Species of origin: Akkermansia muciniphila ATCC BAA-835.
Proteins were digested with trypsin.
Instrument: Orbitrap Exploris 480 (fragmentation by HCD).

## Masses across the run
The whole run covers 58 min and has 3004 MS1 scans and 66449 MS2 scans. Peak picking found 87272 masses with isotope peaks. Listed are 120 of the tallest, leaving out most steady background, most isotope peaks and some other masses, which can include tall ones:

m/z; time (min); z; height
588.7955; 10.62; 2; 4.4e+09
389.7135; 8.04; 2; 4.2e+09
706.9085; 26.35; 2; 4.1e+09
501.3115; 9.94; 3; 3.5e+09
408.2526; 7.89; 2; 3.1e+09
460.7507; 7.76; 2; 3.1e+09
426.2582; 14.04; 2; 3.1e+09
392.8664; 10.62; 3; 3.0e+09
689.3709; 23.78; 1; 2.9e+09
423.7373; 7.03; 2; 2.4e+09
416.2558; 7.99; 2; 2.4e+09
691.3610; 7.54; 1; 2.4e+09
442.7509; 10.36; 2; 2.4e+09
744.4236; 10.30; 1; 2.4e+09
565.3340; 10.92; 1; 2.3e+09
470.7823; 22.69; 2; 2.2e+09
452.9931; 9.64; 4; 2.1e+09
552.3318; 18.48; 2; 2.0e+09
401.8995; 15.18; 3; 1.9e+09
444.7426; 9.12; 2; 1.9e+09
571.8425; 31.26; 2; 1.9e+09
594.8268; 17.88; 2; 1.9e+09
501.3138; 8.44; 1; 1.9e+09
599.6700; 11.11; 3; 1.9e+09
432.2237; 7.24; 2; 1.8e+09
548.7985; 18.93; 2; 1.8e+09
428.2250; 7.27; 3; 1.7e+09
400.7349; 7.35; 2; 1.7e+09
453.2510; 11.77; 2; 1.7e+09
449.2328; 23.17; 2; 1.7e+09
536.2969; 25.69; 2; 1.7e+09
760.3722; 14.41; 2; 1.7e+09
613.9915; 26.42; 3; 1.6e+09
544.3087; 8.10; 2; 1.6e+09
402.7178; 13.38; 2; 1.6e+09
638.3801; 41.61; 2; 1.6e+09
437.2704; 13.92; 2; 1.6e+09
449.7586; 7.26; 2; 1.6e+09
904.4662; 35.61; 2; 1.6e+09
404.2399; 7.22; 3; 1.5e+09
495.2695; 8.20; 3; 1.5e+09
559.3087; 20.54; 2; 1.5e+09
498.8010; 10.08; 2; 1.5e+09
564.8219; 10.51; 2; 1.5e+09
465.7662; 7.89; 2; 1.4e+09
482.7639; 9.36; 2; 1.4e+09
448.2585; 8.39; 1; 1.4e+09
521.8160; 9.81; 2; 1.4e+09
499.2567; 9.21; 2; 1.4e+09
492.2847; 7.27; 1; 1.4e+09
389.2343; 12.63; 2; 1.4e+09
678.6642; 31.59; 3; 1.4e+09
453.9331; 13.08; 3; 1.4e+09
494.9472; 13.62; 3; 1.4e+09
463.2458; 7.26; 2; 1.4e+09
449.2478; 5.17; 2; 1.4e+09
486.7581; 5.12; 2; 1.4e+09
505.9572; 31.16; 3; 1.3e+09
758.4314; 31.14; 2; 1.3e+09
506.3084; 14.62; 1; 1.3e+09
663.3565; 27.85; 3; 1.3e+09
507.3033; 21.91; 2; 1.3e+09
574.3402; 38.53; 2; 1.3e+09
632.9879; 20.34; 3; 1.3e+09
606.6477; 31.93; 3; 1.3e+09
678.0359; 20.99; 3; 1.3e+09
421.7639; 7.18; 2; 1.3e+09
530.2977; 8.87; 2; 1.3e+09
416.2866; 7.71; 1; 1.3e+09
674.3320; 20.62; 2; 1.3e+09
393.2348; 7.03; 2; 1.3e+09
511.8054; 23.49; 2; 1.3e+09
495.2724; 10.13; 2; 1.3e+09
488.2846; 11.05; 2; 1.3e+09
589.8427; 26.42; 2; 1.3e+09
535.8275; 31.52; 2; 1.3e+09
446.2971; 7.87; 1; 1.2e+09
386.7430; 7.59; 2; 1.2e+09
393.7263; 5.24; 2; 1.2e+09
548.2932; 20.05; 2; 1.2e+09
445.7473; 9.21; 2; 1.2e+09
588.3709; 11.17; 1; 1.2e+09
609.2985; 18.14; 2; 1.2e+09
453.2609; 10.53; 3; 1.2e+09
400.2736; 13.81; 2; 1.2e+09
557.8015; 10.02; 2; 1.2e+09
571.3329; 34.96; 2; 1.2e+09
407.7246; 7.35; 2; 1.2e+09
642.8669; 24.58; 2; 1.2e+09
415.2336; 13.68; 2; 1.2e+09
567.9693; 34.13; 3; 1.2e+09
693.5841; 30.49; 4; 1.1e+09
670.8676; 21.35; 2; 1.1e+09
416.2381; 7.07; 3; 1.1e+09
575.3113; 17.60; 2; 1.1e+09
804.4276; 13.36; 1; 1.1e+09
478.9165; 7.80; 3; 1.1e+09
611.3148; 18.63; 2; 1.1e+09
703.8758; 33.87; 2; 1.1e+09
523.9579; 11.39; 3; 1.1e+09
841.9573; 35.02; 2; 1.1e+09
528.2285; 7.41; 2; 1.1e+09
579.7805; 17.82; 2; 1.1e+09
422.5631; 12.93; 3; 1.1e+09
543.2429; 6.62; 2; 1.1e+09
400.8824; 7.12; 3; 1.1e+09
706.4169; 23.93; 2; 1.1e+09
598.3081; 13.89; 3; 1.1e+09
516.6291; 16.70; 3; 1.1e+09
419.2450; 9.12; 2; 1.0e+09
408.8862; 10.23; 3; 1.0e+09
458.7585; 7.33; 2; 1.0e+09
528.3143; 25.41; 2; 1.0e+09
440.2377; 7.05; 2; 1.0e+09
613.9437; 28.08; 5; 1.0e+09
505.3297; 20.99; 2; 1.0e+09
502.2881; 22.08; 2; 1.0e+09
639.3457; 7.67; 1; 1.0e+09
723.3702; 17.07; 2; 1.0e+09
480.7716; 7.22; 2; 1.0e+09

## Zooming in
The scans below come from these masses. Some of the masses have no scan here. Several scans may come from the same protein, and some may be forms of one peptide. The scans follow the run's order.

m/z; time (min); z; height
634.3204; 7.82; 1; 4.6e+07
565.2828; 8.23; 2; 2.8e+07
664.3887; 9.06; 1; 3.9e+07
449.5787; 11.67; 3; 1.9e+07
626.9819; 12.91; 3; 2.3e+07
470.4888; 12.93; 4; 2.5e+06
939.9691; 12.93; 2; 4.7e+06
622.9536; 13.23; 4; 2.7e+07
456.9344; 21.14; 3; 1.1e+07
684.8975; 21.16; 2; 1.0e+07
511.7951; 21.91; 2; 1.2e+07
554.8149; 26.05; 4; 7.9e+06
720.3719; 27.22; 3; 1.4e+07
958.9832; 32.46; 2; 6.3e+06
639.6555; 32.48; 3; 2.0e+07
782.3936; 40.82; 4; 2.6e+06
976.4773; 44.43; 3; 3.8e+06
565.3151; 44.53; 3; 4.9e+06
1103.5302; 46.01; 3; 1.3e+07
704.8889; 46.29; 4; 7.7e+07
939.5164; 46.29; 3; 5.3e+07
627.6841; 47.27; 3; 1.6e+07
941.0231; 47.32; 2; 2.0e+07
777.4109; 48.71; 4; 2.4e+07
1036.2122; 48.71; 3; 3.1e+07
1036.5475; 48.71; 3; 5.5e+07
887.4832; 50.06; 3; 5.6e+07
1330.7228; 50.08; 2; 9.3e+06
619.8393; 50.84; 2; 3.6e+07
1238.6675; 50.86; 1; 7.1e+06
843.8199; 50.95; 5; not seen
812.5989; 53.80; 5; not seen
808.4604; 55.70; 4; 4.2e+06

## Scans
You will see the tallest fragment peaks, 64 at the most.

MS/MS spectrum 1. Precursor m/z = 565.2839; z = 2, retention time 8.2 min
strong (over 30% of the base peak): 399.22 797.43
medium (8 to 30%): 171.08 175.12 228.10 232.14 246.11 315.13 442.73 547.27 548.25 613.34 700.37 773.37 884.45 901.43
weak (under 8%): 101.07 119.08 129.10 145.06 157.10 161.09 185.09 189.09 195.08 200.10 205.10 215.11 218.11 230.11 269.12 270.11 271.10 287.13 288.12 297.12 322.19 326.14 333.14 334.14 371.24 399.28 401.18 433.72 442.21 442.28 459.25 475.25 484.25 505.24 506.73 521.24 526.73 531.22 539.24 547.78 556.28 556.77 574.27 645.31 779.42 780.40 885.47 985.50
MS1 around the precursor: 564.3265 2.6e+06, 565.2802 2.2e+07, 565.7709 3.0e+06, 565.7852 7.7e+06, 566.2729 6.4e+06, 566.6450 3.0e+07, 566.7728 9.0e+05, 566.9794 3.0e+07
Hits:
  SGTSPSGNAPVR, probability 0.99
From: DUF2851 family protein (Amuc_1121, B2UR62)
Assigned peaks: y1 at 175.12 | y3 at 371.24 | y4 at 442.28 | y6 at 613.34 | y7 at 700.37 | y8 at 797.43 | y8^2 at 399.22 | y9 at 884.45 | y9^2 at 442.73 | y10 at 985.50 | b2 at 145.06 | b3 at 246.11 | b4 at 333.14 | y8-H2O at 779.42 | y8-NH3 at 780.40 | y9-H2O^2 at 433.72 | y10-H2O^2 at 484.25 | b3-H2O at 228.10 | b4-H2O at 315.13 | a3 at 218.11 | p-H2O^2 at 556.28 | p-NH3^2 at 556.77 | int. SP-CO at 157.10 | int. TS-CO at 161.09 | int. TS-H2O at 171.08 | int. SP at 185.09 | int. TS at 189.09

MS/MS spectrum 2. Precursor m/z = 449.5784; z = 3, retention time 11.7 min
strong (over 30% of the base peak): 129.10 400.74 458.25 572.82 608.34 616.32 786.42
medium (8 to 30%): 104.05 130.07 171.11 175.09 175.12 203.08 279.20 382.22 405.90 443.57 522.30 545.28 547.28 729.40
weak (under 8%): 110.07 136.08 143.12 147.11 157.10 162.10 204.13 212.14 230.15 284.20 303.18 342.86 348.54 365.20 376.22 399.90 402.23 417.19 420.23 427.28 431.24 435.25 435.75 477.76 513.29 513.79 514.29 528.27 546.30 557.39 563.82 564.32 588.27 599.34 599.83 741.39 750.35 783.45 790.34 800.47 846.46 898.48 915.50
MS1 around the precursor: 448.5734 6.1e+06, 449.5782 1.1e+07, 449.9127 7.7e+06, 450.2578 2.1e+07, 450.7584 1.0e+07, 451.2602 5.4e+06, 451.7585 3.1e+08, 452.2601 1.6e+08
Hits: no confident match
Several fragments fit a peptide of similar m/z: LGLANQQR/2 at m/z 450.26, with b2 at 171.11 | y1 at 175.12 | b3 at 284.20 | y2 at 303.18 | y3 at 431.24 | y4 at 545.28 | y5 at 616.32 | y6 at 729.40 | y7 at 786.42

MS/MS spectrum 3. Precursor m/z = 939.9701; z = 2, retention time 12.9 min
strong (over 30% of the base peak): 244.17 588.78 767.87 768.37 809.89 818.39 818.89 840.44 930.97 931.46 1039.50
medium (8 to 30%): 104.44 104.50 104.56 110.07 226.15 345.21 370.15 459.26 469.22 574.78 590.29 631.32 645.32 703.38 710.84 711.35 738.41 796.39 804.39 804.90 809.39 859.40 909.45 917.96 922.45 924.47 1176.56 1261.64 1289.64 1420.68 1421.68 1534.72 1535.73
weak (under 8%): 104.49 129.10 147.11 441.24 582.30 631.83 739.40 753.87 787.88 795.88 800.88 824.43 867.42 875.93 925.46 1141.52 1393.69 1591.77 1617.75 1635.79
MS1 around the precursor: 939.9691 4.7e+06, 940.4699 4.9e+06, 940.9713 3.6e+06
Hits:
  MTHVIRGEDHIMNTPK, probability 0.99
From: Glutamate--tRNA ligase (gltX, B2UN91)
Assigned peaks: y1 at 147.11 | y2 at 244.17 | y3 at 345.21 | y4 at 459.26 | y5 at 590.29 | y6 at 703.38 | y7 at 840.44 | y10 at 1141.52 | b3 at 370.15 | b4 at 469.22 | b5 at 582.30 | b6 at 738.41 | b8 at 924.47 | b9 at 1039.50 | b10 at 1176.56 | b10^2 at 588.78 | b11 at 1289.64 | b11^2 at 645.32 | b12 at 1420.68 | b12^2 at 710.84 | b13 at 1534.72 | b13^2 at 767.87 | b14^2 at 818.39 | y1-H2O at 129.10 | y2-H2O at 226.15 | y4-H2O at 441.24 | y12-NH3 at 1393.69 | b14-H2O at 1617.75 | b14-H2O^2 at 809.39 | a11 at 1261.64 | p-H2O^2 at 930.97 | p-NH3^2 at 931.46 | immonium H at 110.07 | b12^2 13C at 711.35 | b13^2 13C at 768.37 | b14-H2O^2 13C at 809.89 | b14^2 13C at 818.89 | b12 13C at 1421.68 | b13 13C at 1535.73

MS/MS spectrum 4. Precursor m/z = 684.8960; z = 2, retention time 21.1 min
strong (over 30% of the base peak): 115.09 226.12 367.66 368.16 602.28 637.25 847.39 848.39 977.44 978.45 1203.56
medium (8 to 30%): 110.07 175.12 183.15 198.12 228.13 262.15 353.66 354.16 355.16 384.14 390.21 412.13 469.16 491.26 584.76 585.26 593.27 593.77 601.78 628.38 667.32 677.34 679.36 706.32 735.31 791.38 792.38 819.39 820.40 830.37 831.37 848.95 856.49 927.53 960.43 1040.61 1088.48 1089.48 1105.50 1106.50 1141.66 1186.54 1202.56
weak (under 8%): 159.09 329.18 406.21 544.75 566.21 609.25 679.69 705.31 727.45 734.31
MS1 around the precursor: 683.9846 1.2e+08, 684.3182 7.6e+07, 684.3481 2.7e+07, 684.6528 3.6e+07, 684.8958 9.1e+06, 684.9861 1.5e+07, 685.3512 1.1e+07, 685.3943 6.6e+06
Hits:
  VQTLAEVPDKIR, probability 0.90
From: Glutamate--tRNA ligase (gltX, B2UN91)
Assigned peaks: y1 at 175.12 | y5 at 628.38 | y6 at 727.45 | y7 at 856.49 | y8 at 927.53 | y9 at 1040.61 | y10 at 1141.66 | b2 at 228.13 | b3 at 329.18
Likely co-fragmented peptide: GCNHGPAPIPQEGNWTQSR/3 at m/z 683.65, with y2 at 262.15 | y3 at 390.21 | b5 at 469.16 | y4 at 491.26 | b6 at 566.21 | b7 at 637.25 | y5 at 677.34 | b8 at 734.31 | y6 at 791.38 | b9 at 847.39 | y8 at 977.44 | y9 at 1105.50 | y10 at 1202.56

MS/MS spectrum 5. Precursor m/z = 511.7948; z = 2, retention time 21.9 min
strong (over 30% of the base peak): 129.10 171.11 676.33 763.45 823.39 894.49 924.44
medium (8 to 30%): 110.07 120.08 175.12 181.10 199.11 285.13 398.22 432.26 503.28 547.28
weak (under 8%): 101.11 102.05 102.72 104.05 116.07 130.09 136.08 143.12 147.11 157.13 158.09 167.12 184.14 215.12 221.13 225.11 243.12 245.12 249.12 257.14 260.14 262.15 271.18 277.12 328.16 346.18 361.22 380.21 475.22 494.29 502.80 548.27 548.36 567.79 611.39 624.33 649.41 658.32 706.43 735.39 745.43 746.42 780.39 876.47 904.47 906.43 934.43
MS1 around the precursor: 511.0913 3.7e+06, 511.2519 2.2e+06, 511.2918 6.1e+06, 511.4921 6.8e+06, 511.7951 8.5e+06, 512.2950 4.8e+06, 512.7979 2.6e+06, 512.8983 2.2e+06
Hits:
  KMGGTFILR, probability 0.99
From: Glutamate--tRNA ligase (gltX, B2UN91)
Assigned peaks: y1 at 175.12 | y4 at 548.36 | y5 at 649.41 | y6 at 706.43 | y7 at 763.45 | y8 at 894.49 | b2 at 260.14 | b7 at 735.39 | y1-NH3 at 158.09 | y2-NH3 at 271.18 | y7-H2O at 745.43 | y7-NH3 at 746.42 | y8-H2O at 876.47 | b2-NH3 at 243.12 | a1 at 101.11 | p-NH3^2 at 503.28 | immonium M at 104.05 | immonium F at 120.08

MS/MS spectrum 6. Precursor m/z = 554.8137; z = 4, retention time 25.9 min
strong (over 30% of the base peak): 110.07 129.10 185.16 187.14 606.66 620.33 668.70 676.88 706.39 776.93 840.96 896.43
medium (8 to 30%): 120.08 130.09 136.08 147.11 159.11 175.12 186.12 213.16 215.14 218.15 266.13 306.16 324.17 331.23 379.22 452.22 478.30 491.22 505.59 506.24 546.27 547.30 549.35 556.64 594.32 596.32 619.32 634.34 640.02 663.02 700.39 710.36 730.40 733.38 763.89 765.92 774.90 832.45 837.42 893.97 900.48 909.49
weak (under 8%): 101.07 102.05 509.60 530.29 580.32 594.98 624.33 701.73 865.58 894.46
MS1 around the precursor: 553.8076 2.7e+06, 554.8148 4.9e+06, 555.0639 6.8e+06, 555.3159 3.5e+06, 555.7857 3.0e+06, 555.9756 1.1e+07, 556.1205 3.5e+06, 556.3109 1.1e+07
Hits:
  VLSVHQSLLGGRPDAHAFLAK, probability 0.99
From: DUF2851 family protein (Amuc_1121, B2UR62)
Assigned peaks: y1 at 147.11 | y2 at 218.15 | y3 at 331.23 | y4 at 478.30 | y7^2 at 379.22 | y12^2 at 620.33 | y13^2 at 676.88 | y15^2 at 776.93 | y16^2 at 840.96 | y17^2 at 909.49 | y17^3 at 606.66 | y19^3 at 668.70 | y20^3 at 706.39 | b2 at 213.16 | b14^2 at 730.40 | b15^2 at 765.92 | b16^3 at 556.64 | b17^3 at 580.32 | y1-H2O at 129.10 | y1-NH3 at 130.09 | y16-NH3^2 at 832.45 | a2 at 185.16 | int. HQ at 266.13 | int. SVH-H2O at 306.16 | int. SVH at 324.17 | int. SVHQ at 452.22 | immonium Q at 101.07 | immonium H at 110.07 | immonium F at 120.08

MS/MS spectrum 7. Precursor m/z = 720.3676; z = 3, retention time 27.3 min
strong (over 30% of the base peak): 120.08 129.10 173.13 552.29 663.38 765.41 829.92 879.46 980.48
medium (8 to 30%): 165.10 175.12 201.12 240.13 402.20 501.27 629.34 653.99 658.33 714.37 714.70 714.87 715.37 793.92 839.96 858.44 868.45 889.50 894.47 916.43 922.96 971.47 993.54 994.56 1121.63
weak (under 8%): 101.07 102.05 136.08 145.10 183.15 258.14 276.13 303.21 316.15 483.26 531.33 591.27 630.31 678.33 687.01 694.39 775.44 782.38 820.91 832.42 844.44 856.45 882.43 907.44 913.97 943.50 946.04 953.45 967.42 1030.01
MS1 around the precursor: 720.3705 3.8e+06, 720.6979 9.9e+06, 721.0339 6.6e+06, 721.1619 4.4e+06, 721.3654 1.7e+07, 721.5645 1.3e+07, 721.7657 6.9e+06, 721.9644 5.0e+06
Hits:
  SGEKVETLPDGSVRIPGMMR, probability 0.90
From: HlyC/CorC family transporter (Amuc_0381, B2UNA8)
Assigned peaks: y1 at 175.12 | y5 at 591.27 | y10^2 at 552.29 | y12^2 at 658.33 | y13^2 at 714.87 | y14^2 at 765.41 | y15^2 at 829.92 | y16^2 at 879.46 | y17^2 at 943.50 | y17^3 at 629.34 | b4 at 402.20 | b5 at 501.27 | b6 at 630.31 | b8 at 844.44 | y15-H2O^2 at 820.91 | b5-H2O at 483.26 | p-H2O^3 at 714.37 | p-NH3^3 at 714.70 | immonium E at 102.05 | y13^2 13C at 715.37

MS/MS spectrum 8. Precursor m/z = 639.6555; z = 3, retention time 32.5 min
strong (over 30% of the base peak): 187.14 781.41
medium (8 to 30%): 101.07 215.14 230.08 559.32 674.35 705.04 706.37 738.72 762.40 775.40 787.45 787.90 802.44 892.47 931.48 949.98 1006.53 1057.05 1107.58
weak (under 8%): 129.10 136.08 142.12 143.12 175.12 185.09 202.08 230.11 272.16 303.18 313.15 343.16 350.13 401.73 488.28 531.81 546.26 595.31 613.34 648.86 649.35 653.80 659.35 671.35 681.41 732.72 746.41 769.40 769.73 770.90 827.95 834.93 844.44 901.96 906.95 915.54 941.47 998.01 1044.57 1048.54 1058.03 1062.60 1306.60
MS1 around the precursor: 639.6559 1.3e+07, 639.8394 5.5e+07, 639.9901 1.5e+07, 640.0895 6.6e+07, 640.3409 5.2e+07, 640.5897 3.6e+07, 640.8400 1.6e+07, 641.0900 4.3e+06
Hits:
  NDIYDAYFKKLQDAGR, probability 0.99
From: Glutamate--tRNA ligase (gltX, B2UN91)
Assigned peaks: y1 at 175.12 | y3 at 303.18 | y5 at 546.26 | y6 at 659.35 | y7 at 787.45 | y8 at 915.54 | y9 at 1062.60 | y9^2 at 531.81 | y10^2 at 613.34 | y11^2 at 648.86 | y12^2 at 706.37 | y13^2 at 787.90 | y14^2 at 844.44 | y15^2 at 901.96 | b2 at 230.08 | b3 at 343.16 | a2 at 202.08 | int. YDA at 350.13 | immonium Q at 101.07 | immonium Y at 136.08
Likely co-fragmented peptide: TIGATTLDEYRKYIEKDAALER/4 at m/z 639.84, with b2 at 215.14 | b3 at 272.16 | y4 at 488.28 | y5 at 559.32 | y6 at 674.35 | y7 at 802.44 | y8 at 931.48 | y9 at 1044.57

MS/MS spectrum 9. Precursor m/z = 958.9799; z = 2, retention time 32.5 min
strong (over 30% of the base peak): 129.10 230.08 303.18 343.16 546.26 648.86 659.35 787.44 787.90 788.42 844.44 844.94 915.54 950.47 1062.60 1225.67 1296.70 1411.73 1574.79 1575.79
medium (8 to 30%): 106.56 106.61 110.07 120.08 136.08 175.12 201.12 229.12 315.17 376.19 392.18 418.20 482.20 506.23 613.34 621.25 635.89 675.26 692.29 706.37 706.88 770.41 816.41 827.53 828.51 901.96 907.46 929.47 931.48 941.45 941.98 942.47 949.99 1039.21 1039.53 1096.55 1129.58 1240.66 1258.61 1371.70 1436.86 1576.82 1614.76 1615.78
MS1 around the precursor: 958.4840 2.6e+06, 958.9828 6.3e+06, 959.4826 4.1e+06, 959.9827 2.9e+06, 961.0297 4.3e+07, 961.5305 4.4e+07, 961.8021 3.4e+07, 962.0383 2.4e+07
The same neutral mass as scan 8, at another charge and at about the same time. Recurring here: that scan's y8, y9, y10^2, y11^2, y12^2, y13^2, y14^2 and y15^2.
Hits:
  NDIYDAYFKKLQDAGR, probability 0.99
From: Glutamate--tRNA ligase (gltX, B2UN91)
Assigned peaks: y1 at 175.12 | y3 at 303.18 | y4 at 418.20 | y5 at 546.26 | y6 at 659.35 | y7 at 787.44 | y8 at 915.54 | y9 at 1062.60 | y10 at 1225.67 | y10^2 at 613.34 | y11 at 1296.70 | y11^2 at 648.86 | y12 at 1411.73 | y12^2 at 706.37 | y13 at 1574.79 | y13^2 at 787.90 | y14^2 at 844.44 | y15^2 at 901.96 | b2 at 230.08 | b3 at 343.16 | b4 at 506.23 | b5 at 621.25 | b6 at 692.29 | b10 at 1258.61 | b11 at 1371.70 | y7-NH3 at 770.41 | b6-NH3 at 675.26 | a3 at 315.17 | p-NH3^2 at 950.47 | int. DI-CO at 201.12 | int. DI at 229.12 | int. DIY at 392.18 | immonium F at 120.08 | immonium Y at 136.08 | y14^2 13C at 844.94 | y13 13C at 1575.79

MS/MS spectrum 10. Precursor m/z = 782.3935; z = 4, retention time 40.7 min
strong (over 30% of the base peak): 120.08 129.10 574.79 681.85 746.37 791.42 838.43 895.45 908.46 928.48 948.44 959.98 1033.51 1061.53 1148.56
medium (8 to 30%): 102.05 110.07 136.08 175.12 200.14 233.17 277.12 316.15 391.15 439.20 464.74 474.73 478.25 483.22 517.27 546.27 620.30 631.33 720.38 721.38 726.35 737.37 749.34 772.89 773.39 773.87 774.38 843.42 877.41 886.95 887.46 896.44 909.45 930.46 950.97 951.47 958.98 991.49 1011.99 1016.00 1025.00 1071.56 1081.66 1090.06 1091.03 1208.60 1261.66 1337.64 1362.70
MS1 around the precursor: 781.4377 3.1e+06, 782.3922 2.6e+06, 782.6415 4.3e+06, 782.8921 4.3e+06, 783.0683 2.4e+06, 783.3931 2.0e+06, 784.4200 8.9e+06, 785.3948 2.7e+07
Hits:
  AKYAGEEQALFENLAETLGYHANKTAMR, probability 0.90
From: DUF2851 family protein (Amuc_1121, B2UR62)
Assigned peaks: y1 at 175.12 | y4 at 478.25 | y6 at 720.38 | y7 at 791.42 | y8 at 928.48 | y8^2 at 464.74 | y9^2 at 546.27 | y10 at 1148.56 | y10^2 at 574.79 | y11 at 1261.66 | y11^2 at 631.33 | y12 at 1362.70 | y12^2 at 681.85 | y13^2 at 746.37 | y15^2 at 838.43 | y16^2 at 895.45 | y17^2 at 959.98 | y18^2 at 1033.51 | y19^2 at 1090.06 | b2 at 200.14 | b6 at 620.30 | b8 at 877.41 | b8^2 at 439.20 | b9 at 948.44 | b9^2 at 474.73 | b10 at 1061.53 | b11 at 1208.60 | b12 at 1337.64 | b13^2 at 726.35 | y13-H2O^2 at 737.37 | y14-H2O^2 at 772.89 | y14-NH3^2 at 773.39 | y16-NH3^2 at 886.95 | y17-H2O^2 at 950.97 | y17-NH3^2 at 951.47 | y18-NH3^2 at 1025.00 | b14-H2O^2 at 773.87 | b20-H2O^2 at 1091.03 | int. FE at 277.12 | immonium E at 102.05 | immonium H at 110.07 | immonium F at 120.08 | immonium Y at 136.08 | b14-H2O^2 13C at 774.38

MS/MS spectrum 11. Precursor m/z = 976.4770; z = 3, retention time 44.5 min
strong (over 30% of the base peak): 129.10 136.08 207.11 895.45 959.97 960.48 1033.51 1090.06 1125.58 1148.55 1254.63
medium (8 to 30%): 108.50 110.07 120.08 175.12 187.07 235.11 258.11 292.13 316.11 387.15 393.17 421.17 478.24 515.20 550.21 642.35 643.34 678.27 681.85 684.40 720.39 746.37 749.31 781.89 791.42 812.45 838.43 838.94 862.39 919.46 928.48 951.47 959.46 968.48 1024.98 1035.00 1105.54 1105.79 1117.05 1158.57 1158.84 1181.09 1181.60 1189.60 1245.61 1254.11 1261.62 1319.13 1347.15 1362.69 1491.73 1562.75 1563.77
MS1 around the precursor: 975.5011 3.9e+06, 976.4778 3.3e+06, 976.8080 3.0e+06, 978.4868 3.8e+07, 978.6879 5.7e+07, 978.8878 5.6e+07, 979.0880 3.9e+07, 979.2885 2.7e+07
Relative to scan 10, this peptide measures about 199.14 Da lighter. Recurring here: scan 10's y12, y12^2, y13^2, y15^2, y16^2, y17^2, y18^2 and y19^2. Moved by the same mass: scan 10's b6 to 421.17 (b4 here), b8 to 678.27 (b6 here), b9 to 749.31 (b7 here), b10 to 862.39 (b8 here).
Hits:
  YAGEEQALFENLAETLGYHANKTAMR, probability 0.99
From: DUF2851 family protein (Amuc_1121, B2UR62)
Assigned peaks: y1 at 175.12 | y4 at 478.24 | y6 at 720.39 | y7 at 791.42 | y8 at 928.48 | y10 at 1148.55 | y11 at 1261.62 | y12 at 1362.69 | y12^2 at 681.85 | y13 at 1491.73 | y13^2 at 746.37 | y14 at 1562.75 | y14^2 at 781.89 | y15^2 at 838.43 | y16^2 at 895.45 | y17^2 at 959.97 | y18^2 at 1033.51 | y19^2 at 1090.06 | y20^2 at 1125.58 | y21^2 at 1189.60 | y22^2 at 1254.11 | y24^2 at 1347.15 | b2 at 235.11 | b3 at 292.13 | b4 at 421.17 | b5 at 550.21 | b6 at 678.27 | b7 at 749.31 | b8 at 862.39 | y17-NH3^2 at 951.47 | y18-NH3^2 at 1024.98 | y20-NH3^2 at 1117.05 | y21-NH3^2 at 1181.09 | y22-NH3^2 at 1245.61 | a2 at 207.11 | a4 at 393.17 | int. GE at 187.07 | int. EQ at 258.11 | int. GEE at 316.11 | int. EEQ at 387.15 | immonium H at 110.07 | immonium F at 120.08 | immonium Y at 136.08 | y15^2 13C at 838.94 | y17^2 13C at 960.48 | y21-NH3^2 13C at 1181.60

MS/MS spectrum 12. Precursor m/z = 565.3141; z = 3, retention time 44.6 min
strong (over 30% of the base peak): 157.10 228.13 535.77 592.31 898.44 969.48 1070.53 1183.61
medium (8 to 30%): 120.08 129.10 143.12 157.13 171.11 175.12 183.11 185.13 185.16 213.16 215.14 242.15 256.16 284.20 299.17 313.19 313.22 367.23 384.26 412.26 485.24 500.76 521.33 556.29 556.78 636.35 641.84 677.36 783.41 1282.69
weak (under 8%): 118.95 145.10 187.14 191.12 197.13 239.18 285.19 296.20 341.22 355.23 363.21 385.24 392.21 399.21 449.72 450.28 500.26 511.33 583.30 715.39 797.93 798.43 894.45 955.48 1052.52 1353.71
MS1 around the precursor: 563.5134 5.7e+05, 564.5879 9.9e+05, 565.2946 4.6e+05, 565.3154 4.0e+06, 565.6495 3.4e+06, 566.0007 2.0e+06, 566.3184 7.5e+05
Hits:
  VGALAVITADFDAFKR, probability 0.99
From: DUF2851 family protein (Amuc_1121, B2UR62)
Assigned peaks: y1 at 175.12 | y3 at 450.28 | y4 at 521.33 | y5 at 636.35 | y6 at 783.41 | y6^2 at 392.21 | y7 at 898.44 | y7^2 at 449.72 | y8 at 969.48 | y8^2 at 485.24 | y9 at 1070.53 | y9^2 at 535.77 | y10 at 1183.61 | y10^2 at 592.31 | y11 at 1282.69 | y11^2 at 641.84 | y12 at 1353.71 | y12^2 at 677.36 | y15^2 at 797.93 | b2 at 157.10 | b3 at 228.13 | b4 at 341.22 | b5 at 412.26 | b6 at 511.33 | y9-H2O at 1052.52 | y10-H2O^2 at 583.30 | a2 at 129.10 | a4 at 313.22 | a5 at 384.26 | int. AV-CO at 143.12 | int. AL-CO at 157.13 | int. AV at 171.11 | int. AL at 185.13 | int. VI-CO at 185.16 | int. IT-CO at 187.14 | int. IT-H2O at 197.13 | int. VI at 213.16 | int. IT at 215.14 | int. GAL at 242.15 | int. ALA at 256.16 | int. LAV at 284.20 | int. GALA at 313.19 | int. ALAV at 355.23 | int. AVIT at 385.24 | immonium F at 120.08 | y15^2 13C at 798.43

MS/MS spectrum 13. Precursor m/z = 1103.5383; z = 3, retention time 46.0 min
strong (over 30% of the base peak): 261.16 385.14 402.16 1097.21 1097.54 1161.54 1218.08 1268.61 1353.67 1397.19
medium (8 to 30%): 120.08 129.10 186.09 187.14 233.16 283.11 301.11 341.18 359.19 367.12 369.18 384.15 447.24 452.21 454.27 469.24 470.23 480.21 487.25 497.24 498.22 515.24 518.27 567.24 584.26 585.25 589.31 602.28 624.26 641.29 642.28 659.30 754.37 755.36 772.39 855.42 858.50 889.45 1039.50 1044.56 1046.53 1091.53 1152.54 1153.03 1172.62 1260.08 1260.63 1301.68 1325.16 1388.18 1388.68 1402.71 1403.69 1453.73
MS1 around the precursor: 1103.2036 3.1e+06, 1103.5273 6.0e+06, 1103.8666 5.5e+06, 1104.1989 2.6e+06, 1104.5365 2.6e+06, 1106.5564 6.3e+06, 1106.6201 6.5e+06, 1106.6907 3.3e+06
Hits: none found

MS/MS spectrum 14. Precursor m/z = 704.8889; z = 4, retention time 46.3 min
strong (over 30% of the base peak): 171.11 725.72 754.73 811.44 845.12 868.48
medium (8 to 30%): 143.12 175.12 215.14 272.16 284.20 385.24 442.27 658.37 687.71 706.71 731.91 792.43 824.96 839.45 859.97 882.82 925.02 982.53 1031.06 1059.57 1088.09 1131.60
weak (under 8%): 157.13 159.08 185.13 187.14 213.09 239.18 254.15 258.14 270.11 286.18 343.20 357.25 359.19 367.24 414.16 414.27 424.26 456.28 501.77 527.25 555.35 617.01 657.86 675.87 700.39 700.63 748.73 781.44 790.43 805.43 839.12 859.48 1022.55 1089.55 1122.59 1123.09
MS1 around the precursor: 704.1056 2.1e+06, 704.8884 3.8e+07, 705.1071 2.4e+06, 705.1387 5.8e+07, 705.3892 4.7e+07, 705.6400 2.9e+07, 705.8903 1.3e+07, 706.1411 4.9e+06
Hits:
  VALTGLSGGPDLSSVFSLLGREETVRR, probability 0.99
From: Glutamate--tRNA ligase (gltX, B2UN91)
Assigned peaks: y1 at 175.12 | y8^2 at 501.77 | y11^2 at 658.37 | y12^2 at 731.91 | y13^2 at 781.44 | y14^2 at 824.96 | y15^2 at 868.48 | y16^2 at 925.02 | y16^3 at 617.01 | y17^2 at 982.53 | y18^2 at 1031.06 | y18^3 at 687.71 | y19^2 at 1059.57 | y19^3 at 706.71 | y20^2 at 1088.09 | y20^3 at 725.72 | y21^2 at 1131.60 | y21^3 at 754.73 | y22^3 at 792.43 | y23^3 at 811.44 | y24^3 at 845.12 | y25^3 at 882.82 | b2 at 171.11 | b3 at 284.20 | b4 at 385.24 | b5 at 442.27 | b6 at 555.35 | y15-H2O^2 at 859.48 | y15-NH3^2 at 859.97 | y18-NH3^2 at 1022.55 | y21-H2O^2 at 1122.59 | y21-NH3^2 at 1123.09 | b4-H2O at 367.24 | b5-H2O at 424.26 | a2 at 143.12 | a4 at 357.25 | a5 at 414.27 | p-H2O^4 at 700.39 | p-NH3^4 at 700.63 | int. AL-CO at 157.13 | int. TG at 159.08 | int. AL at 185.13 | int. LT-CO at 187.14 | int. PD at 213.09 | int. LT at 215.14 | int. LTG-H2O at 254.15 | int. GLS at 258.14 | int. GPD at 270.11 | int. LTG at 272.16 | int. ALT at 286.18 | int. ALTG at 343.20 | int. TGLS at 359.19

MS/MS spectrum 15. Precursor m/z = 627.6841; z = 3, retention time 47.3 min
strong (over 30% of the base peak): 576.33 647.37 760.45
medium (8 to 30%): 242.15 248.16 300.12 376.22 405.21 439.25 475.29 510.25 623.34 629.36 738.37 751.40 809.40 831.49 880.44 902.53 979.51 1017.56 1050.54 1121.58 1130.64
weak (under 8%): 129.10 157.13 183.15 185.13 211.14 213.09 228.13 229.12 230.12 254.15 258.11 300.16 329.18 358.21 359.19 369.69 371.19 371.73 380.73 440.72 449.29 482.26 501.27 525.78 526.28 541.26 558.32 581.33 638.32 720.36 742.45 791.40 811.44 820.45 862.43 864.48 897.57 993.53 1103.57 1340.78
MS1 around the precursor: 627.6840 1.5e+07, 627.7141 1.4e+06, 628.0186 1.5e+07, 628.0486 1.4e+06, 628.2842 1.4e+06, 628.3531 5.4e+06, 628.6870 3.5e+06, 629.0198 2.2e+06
Hits:
  AGLPDSPILDAAIATVQTK, probability 0.99
From: Glutamate--tRNA ligase (gltX, B2UN91)
Assigned peaks: y2 at 248.16 | y3 at 376.22 | y4 at 475.29 | y5 at 576.33 | y6 at 647.37 | y7 at 760.45 | y7^2 at 380.73 | y8 at 831.49 | y9 at 902.53 | y10 at 1017.56 | y11 at 1130.64 | y13 at 1340.78 | y16^2 at 820.45 | b3 at 242.15 | b6 at 541.26 | b7 at 638.32 | b8 at 751.40 | b9 at 864.48 | b10 at 979.51 | b11 at 1050.54 | b12 at 1121.58 | y1-H2O at 129.10 | y3-H2O at 358.21 | y3-NH3 at 359.19 | y5-H2O at 558.32 | y6-H2O at 629.36 | y7-H2O at 742.45 | y7-H2O^2 at 371.73 | y16-H2O^2 at 811.44 | b12-H2O at 1103.57 | int. AI-CO at 157.13 | int. LP-CO at 183.15 | int. AI at 185.13 | int. LP at 211.14 | int. PD at 213.09 | int. VQ at 228.13 | int. LD at 229.12 | int. QT at 230.12 | int. DAA at 258.11 | int. PDS at 300.12 | int. LDA at 300.16 | int. TVQ at 329.18 | int. LDAA at 371.19 | int. PILD at 439.25 | int. PDSPI at 510.25 | int. PILDAA at 581.33 | int. PDSPIL at 623.34

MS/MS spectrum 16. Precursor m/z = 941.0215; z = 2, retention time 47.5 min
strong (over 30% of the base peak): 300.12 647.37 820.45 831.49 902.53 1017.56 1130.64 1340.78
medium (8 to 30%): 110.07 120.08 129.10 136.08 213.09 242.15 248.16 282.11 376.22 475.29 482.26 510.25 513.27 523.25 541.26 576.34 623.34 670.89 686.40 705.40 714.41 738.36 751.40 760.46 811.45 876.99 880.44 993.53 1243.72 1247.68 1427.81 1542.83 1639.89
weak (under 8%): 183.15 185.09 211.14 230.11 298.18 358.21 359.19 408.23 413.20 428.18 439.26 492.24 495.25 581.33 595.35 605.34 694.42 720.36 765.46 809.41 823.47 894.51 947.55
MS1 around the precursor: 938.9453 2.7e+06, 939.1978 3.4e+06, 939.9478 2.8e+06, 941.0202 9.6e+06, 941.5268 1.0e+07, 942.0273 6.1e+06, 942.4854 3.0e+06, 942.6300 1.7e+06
Same neutral mass as scan 15, at another charge and at about the same time. Recurring here: that scan's y6, y7, y8, y9, y10, y11, y13 and y16^2.
Hits:
  AGLPDSPILDAAIATVQTK, probability 0.99
From: Glutamate--tRNA ligase (gltX, B2UN91)
Assigned peaks: y2 at 248.16 | y3 at 376.22 | y4 at 475.29 | y5 at 576.34 | y6 at 647.37 | y7 at 760.46 | y8 at 831.49 | y9 at 902.53 | y10 at 1017.56 | y11 at 1130.64 | y12 at 1243.72 | y13 at 1340.78 | y13^2 at 670.89 | y14 at 1427.81 | y14^2 at 714.41 | y15 at 1542.83 | y16 at 1639.89 | y16^2 at 820.45 | y17^2 at 876.99 | b3 at 242.15 | b6 at 541.26 | b8 at 751.40 | y1-H2O at 129.10 | y3-H2O at 358.21 | y3-NH3 at 359.19 | y14-H2O^2 at 705.40 | y16-H2O^2 at 811.45 | b6-H2O at 523.25 | a6 at 513.27 | int. LP-CO at 183.15 | int. SP at 185.09 | int. LP at 211.14 | int. PD at 213.09 | int. QT at 230.11 | int. PDS-H2O at 282.11 | int. SPI at 298.18 | int. PDS at 300.12 | int. LPDS at 413.20 | int. PILD at 439.26 | int. PDSPI at 510.25 | int. PILDAA at 581.33 | int. PDSPIL at 623.34

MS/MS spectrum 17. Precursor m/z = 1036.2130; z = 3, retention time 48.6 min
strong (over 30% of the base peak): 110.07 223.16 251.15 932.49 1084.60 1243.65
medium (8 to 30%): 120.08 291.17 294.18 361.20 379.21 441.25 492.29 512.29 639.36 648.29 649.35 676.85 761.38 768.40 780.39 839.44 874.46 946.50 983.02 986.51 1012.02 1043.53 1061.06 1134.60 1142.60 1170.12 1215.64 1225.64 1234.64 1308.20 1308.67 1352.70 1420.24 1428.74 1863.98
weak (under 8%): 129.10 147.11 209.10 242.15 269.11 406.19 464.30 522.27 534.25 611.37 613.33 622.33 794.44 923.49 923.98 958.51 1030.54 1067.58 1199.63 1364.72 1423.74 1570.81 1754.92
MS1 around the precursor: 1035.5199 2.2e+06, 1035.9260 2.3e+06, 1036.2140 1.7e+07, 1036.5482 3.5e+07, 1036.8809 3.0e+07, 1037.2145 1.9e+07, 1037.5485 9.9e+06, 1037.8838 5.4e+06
Hits:
  HIQLFEAFGVTPPVFAHMPLILNQDGSK, probability 0.99
From: Glutamate--tRNA ligase (gltX, B2UN91)
Assigned peaks: y1 at 147.11 | y3 at 291.17 | y4 at 406.19 | y5 at 534.25 | y6 at 648.29 | y7 at 761.38 | y8 at 874.46 | y10 at 1084.60 | y11 at 1215.64 | y12 at 1352.70 | y12^2 at 676.85 | y13 at 1423.74 | y14 at 1570.81 | y17 at 1863.98 | y17^2 at 932.49 | y18^2 at 983.02 | y20^2 at 1061.06 | y21^2 at 1134.60 | y22^2 at 1170.12 | y23^2 at 1234.64 | y25^2 at 1364.72 | y26^2 at 1428.74 | b2 at 251.15 | b3 at 379.21 | b4 at 492.29 | b5 at 639.36 | b6 at 768.40 | b7 at 839.44 | b8 at 986.51 | b9 at 1043.53 | b9^2 at 522.27 | b10 at 1142.60 | b11 at 1243.65 | b11^2 at 622.33 | b16 at 1754.92 | b17^2 at 946.50 | b18^2 at 1012.02 | y1-H2O at 129.10 | y17-H2O^2 at 923.49 | y17-NH3^2 at 923.98 | y26-NH3^2 at 1420.24 | b3-H2O at 361.20 | b11-H2O at 1225.64 | a2 at 223.16 | a4 at 464.30 | a5 at 611.37 | a8 at 958.51 | p-NH3^3 at 1030.54 | int. AH at 209.10 | int. IQ at 242.15 | int. HM at 269.11 | int. PPV at 294.18 | int. PPVF at 441.25 | int. PPVFA at 512.29 | int. PPVFAH at 649.35 | immonium H at 110.07 | immonium F at 120.08

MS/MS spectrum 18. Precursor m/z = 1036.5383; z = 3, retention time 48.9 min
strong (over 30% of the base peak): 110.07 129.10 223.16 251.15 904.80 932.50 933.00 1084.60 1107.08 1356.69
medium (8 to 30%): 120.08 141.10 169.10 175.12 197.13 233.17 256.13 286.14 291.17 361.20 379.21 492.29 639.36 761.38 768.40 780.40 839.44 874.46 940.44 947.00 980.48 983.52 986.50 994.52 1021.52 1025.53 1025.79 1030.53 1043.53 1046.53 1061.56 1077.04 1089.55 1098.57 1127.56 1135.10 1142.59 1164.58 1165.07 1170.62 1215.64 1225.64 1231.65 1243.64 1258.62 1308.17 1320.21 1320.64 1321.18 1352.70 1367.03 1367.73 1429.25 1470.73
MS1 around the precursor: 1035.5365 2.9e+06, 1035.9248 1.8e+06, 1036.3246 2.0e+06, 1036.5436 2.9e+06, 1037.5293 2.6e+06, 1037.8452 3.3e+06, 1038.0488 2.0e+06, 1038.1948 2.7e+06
Hits: unidentified

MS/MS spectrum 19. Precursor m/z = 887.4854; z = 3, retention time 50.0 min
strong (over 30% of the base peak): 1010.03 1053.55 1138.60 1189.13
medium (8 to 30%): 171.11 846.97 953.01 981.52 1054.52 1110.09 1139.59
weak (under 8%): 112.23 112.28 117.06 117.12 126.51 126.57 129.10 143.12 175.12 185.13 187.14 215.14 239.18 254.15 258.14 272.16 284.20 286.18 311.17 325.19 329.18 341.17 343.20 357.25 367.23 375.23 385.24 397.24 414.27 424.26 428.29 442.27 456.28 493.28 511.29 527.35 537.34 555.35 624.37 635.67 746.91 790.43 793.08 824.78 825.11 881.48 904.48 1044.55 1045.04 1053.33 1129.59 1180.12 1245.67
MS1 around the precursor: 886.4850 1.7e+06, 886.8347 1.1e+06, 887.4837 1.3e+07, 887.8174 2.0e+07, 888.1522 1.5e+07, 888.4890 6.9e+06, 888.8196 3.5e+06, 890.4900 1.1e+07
Against scan 14, the neutral mass is about 156.09 Da lighter. Shared peaks include scan 14's b2, b3, b4, b5, b6 and y1. Moved by the same mass, divided by the ion's charge: that scan's y14^2 to 746.91 (y13^2 here), y15^2 to 790.43 (y14^2 here), y16^2 to 846.97 (y15^2 here), y17^2 to 904.48 (y16^2 here), y18^2 to 953.01 (y17^2 here).
Hits:
  VALTGLSGGPDLSSVFSLLGREETVR, probability 0.99
From: Glutamate--tRNA ligase (gltX, B2UN91)
Assigned peaks: y1 at 175.12 | y3 at 375.23 | y13^2 at 746.91 | y14^2 at 790.43 | y15^2 at 846.97 | y16^2 at 904.48 | y17^2 at 953.01 | y18^2 at 981.52 | y19^2 at 1010.03 | y20^2 at 1053.55 | y21^2 at 1110.09 | y22^2 at 1138.60 | y23^2 at 1189.13 | y23^3 at 793.08 | y24^2 at 1245.67 | b2 at 171.11 | b3 at 284.20 | b4 at 385.24 | b5 at 442.27 | b6 at 555.35 | y20-H2O^2 at 1044.55 | y20-NH3^2 at 1045.04 | y22-H2O^2 at 1129.59 | y23-H2O^2 at 1180.12 | b4-H2O at 367.23 | b5-H2O at 424.26 | b6-H2O at 537.34 | b7-H2O at 624.37 | a2 at 143.12 | a4 at 357.25 | a5 at 414.27 | a6 at 527.35 | p-H2O^3 at 881.48 | int. AL at 185.13 | int. LT-CO at 187.14 | int. LT at 215.14 | int. LTG-H2O at 254.15 | int. GLS at 258.14 | int. LTG at 272.16 | int. ALT at 286.18 | int. ALTG at 343.20

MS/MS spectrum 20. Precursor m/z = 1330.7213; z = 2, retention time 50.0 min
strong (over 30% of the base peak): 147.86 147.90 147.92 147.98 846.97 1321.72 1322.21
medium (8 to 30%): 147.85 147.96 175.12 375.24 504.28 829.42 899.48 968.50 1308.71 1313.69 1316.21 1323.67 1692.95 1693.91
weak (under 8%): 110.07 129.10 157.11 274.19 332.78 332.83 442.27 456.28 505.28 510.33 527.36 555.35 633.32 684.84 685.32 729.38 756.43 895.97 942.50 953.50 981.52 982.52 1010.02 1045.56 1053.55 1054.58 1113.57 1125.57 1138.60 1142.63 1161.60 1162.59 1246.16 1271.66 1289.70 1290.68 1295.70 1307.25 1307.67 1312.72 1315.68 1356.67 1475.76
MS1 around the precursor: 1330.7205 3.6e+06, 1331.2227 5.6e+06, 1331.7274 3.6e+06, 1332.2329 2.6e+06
The same neutral mass as scan 19, at another charge and at about the same time. Shared peaks include that scan's b6, y1, y3, y15^2, y18^2, y19^2, y20^2 and y22^2.
Hits:
  VALTGLSGGPDLSSVFSLLGREETVR, probability 0.90
From: Glutamate--tRNA ligase (gltX, B2UN91)
Assigned peaks: y1 at 175.12 | y2 at 274.19 | y3 at 375.24 | y4 at 504.28 | y5 at 633.32 | y15 at 1692.95 | y15^2 at 846.97 | y18^2 at 981.52 | y19^2 at 1010.02 | y20^2 at 1053.55 | y22^2 at 1138.60 | b5 at 442.27 | b6 at 555.35 | b9 at 756.43 | b11 at 968.50 | y1-H2O at 157.11 | y7-NH3 at 829.42 | y8-NH3 at 942.50 | y10-NH3 at 1142.63 | y11-NH3 at 1289.70 | y16-NH3^2 at 895.97 | p-H2O^2 at 1321.72 | p-NH3^2 at 1322.21

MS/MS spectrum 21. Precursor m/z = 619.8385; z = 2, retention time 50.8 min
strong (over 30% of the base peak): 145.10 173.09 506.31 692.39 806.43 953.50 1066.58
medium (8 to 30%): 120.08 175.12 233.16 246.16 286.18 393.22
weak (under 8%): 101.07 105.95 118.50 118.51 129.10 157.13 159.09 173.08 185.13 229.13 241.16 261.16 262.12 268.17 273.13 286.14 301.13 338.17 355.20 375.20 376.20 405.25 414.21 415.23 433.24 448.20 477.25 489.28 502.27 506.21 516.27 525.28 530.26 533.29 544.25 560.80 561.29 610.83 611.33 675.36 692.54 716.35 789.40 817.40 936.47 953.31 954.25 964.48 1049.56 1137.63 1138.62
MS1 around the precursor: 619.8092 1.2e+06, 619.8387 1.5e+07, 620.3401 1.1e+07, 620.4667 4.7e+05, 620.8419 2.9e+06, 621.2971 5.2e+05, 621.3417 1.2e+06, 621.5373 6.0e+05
Hits:
  TALFNWLFAR, probability 0.99
From: Glutamate--tRNA ligase (gltX, B2UN91)
Assigned peaks: y1 at 175.12 | y2 at 246.16 | y3 at 393.22 | y4 at 506.31 | y5 at 692.39 | y6 at 806.43 | y7 at 953.50 | y7^2 at 477.25 | y8 at 1066.58 | b2 at 173.09 | b3 at 286.18 | b4 at 433.24 | y2-NH3 at 229.13 | y3-NH3 at 376.20 | y4-NH3 at 489.28 | y5-NH3 at 675.36 | y6-NH3 at 789.40 | y7-NH3 at 936.47 | y8-NH3 at 1049.56 | y8-NH3^2 at 525.28 | y9-NH3^2 at 560.80 | b3-H2O at 268.17 | b5-NH3 at 530.26 | b6-NH3 at 716.35 | a2 at 145.10 | a4 at 405.25 | p-H2O^2 at 610.83 | p-NH3^2 at 611.33 | int. AL-CO at 157.13 | int. AL at 185.13 | int. LF-CO at 233.16 | int. LF at 261.16 | int. FN at 262.12 | int. NW-CO at 273.13 | int. NW at 301.13 | int. LFN at 375.20 | int. NWL at 414.21 | int. FNW at 448.20 | int. LFNW at 561.29 | immonium F at 120.08 | immonium W at 159.09

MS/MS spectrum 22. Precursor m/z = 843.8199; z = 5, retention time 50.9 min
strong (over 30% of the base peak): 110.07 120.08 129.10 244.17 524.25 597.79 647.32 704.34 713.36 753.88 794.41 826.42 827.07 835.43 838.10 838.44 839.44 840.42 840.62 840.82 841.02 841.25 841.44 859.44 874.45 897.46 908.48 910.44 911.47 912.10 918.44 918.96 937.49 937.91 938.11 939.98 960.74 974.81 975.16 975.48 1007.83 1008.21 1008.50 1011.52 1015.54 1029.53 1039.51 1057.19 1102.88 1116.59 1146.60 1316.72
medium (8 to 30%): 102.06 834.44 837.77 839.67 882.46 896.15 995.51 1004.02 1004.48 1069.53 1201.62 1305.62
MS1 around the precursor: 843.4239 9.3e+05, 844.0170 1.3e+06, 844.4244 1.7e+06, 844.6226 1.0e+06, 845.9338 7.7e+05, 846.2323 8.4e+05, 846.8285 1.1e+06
Hits:
  RADGSYIFHFVNVVDDIEMKMTHVIRGEDHIMNTPK, probability 0.90
From: Glutamate--tRNA ligase (gltX, B2UN91)
Assigned peaks: y2 at 244.17 | y15^2 at 874.45 | y16^2 at 939.98 | y17^2 at 1004.02 | y18^2 at 1069.53 | y18^3 at 713.36 | y22^2 at 1305.62 | y25^3 at 974.81 | y26^3 at 1007.83 | b8 at 910.44 | b9^2 at 524.25 | b10^2 at 597.79 | b11^2 at 647.32 | b12^2 at 704.34 | b13^2 at 753.88 | b16^2 at 918.44 | b18^2 at 1039.51 | y1-H2O at 129.10 | y17-NH3^2 at 995.51 | b14-H2O^2 at 794.41 | p-NH3^5 at 840.42 | immonium E at 102.06 | immonium H at 110.07 | immonium F at 120.08 | p-NH3^5 13C at 840.62 | p-NH3^5 13C2 at 840.82 | p-NH3^5 13C3 at 841.02

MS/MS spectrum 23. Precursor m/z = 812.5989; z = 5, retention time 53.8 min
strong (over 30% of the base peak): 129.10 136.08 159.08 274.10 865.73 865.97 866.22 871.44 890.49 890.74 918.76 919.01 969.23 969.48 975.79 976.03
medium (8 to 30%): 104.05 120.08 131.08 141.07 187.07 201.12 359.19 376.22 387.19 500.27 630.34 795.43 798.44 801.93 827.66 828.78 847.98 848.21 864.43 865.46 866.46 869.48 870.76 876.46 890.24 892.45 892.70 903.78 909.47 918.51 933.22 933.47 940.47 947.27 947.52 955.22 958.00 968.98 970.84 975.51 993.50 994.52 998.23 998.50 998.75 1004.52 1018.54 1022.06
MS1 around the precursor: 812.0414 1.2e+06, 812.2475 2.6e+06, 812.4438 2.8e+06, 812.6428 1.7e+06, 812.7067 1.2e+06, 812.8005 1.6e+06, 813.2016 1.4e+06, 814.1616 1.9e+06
Hits:
  ADGSYIFHFVNVVDDIEMKMTHVIRGEDHIMNTPK, probability 0.50
From: Glutamate--tRNA ligase (gltX, B2UN91), if the peptide is right
Assigned peaks: y22^3 at 870.76 | y23^3 at 903.78 | b2 at 187.07 | y1-H2O at 129.10 | a2 at 159.08 | immonium M at 104.05 | immonium F at 120.08 | immonium Y at 136.08
Likely co-fragmented peptide: SADIIVAAIGRPAFVTADFVKDGAVVVDVGINRVEDASAK/5 at m/z 812.04, with b3 at 274.10 | y4 at 376.22 | b4 at 387.19 | b5 at 500.27

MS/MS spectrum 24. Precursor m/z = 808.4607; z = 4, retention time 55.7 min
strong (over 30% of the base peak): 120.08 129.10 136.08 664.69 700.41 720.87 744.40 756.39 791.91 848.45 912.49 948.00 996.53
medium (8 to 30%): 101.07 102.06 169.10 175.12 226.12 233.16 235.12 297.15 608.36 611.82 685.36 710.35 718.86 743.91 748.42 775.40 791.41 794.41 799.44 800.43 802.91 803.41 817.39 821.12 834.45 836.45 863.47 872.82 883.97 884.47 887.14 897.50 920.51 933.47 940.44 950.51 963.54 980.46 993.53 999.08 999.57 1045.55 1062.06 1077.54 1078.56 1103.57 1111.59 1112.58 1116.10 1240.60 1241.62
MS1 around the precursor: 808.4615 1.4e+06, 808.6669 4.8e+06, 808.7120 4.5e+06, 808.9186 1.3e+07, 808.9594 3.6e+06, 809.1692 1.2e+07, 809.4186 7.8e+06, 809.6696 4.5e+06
Hits:
  AGLPDSPILDAAIATVQTKVQTLAEVPDKIR, probability 0.60
From: Glutamate--tRNA ligase (gltX, B2UN91), if the peptide is right
Assigned peaks: y1 at 175.12 | y17^2 at 963.54 | y18^2 at 999.08 | y25^3 at 897.50 | b12-H2O at 1103.57 | a2 at 101.07 | immonium E at 102.06

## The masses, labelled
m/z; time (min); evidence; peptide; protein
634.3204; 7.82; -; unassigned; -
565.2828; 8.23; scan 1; SGTSPSGNAPVR; DUF2851 family protein (B2UR62)
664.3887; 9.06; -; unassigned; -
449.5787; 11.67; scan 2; unassigned; -
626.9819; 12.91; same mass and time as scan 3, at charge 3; MTHVIRGEDHIMNTPK; gltX
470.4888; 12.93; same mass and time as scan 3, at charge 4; MTHVIRGEDHIMNTPK; gltX
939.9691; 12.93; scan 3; MTHVIRGEDHIMNTPK; gltX
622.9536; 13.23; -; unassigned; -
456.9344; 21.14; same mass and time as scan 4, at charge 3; VQTLAEVPDKIR; gltX
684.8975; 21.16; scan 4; VQTLAEVPDKIR; gltX
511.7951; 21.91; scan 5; KMGGTFILR; gltX
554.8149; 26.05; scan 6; VLSVHQSLLGGRPDAHAFLAK; DUF2851 family protein (B2UR62)
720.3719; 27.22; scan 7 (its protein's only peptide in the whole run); SGEKVETLPDGSVRIPGMMR; HlyC/CorC family transporter (B2UNA8) (rests on one peptide)
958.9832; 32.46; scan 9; NDIYDAYFKKLQDAGR; gltX
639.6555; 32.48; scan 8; NDIYDAYFKKLQDAGR; gltX
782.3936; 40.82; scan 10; AKYAGEEQALFENLAETLGYHANKTAMR; DUF2851 family protein (B2UR62)
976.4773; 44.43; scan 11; YAGEEQALFENLAETLGYHANKTAMR; DUF2851 family protein (B2UR62)
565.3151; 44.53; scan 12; VGALAVITADFDAFKR; DUF2851 family protein (B2UR62)
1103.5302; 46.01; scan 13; unassigned; -
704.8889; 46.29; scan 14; VALTGLSGGPDLSSVFSLLGREETVRR; gltX
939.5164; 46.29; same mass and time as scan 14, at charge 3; VALTGLSGGPDLSSVFSLLGREETVRR; gltX
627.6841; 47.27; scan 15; AGLPDSPILDAAIATVQTK; gltX
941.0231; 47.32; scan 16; AGLPDSPILDAAIATVQTK; gltX
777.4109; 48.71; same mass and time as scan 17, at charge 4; HIQLFEAFGVTPPVFAHMPLILNQDGSK; gltX
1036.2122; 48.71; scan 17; HIQLFEAFGVTPPVFAHMPLILNQDGSK; gltX
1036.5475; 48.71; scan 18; unassigned; -
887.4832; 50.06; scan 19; VALTGLSGGPDLSSVFSLLGREETVR; gltX
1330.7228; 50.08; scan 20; VALTGLSGGPDLSSVFSLLGREETVR; gltX
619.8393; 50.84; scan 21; TALFNWLFAR; gltX
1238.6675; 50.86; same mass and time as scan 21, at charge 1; TALFNWLFAR; gltX
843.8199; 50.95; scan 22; RADGSYIFHFVNVVDDIEMKMTHVIRGEDHIMNTPK; gltX
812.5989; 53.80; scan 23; ADGSYIFHFVNVVDDIEMKMTHVIRGEDHIMNTPK (only a guess); gltX, if the peptide is right
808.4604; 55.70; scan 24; AGLPDSPILDAAIATVQTKVQTLAEVPDKIR (uncertain); gltX, if the peptide is right

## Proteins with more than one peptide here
- Scans 1, 6, 10, 11 and 12: 5 peptides of DUF2851 family protein (Amuc_1121, B2UR62). These scans cover residues 154-165, 204-231, 312-327 and 405-425 of its 457 residues.
- Scans 3, 4, 5, 8, 9, 14, 15, 16, 17, 19, 20, 21 and 22: 10 peptides of Glutamate--tRNA ligase (gltX, B2UN91). These scans cover residues 23-41, 88-103, 148-211, 305-335 and 400-426 of its 433 residues. Scans 23 and 24 may belong here too.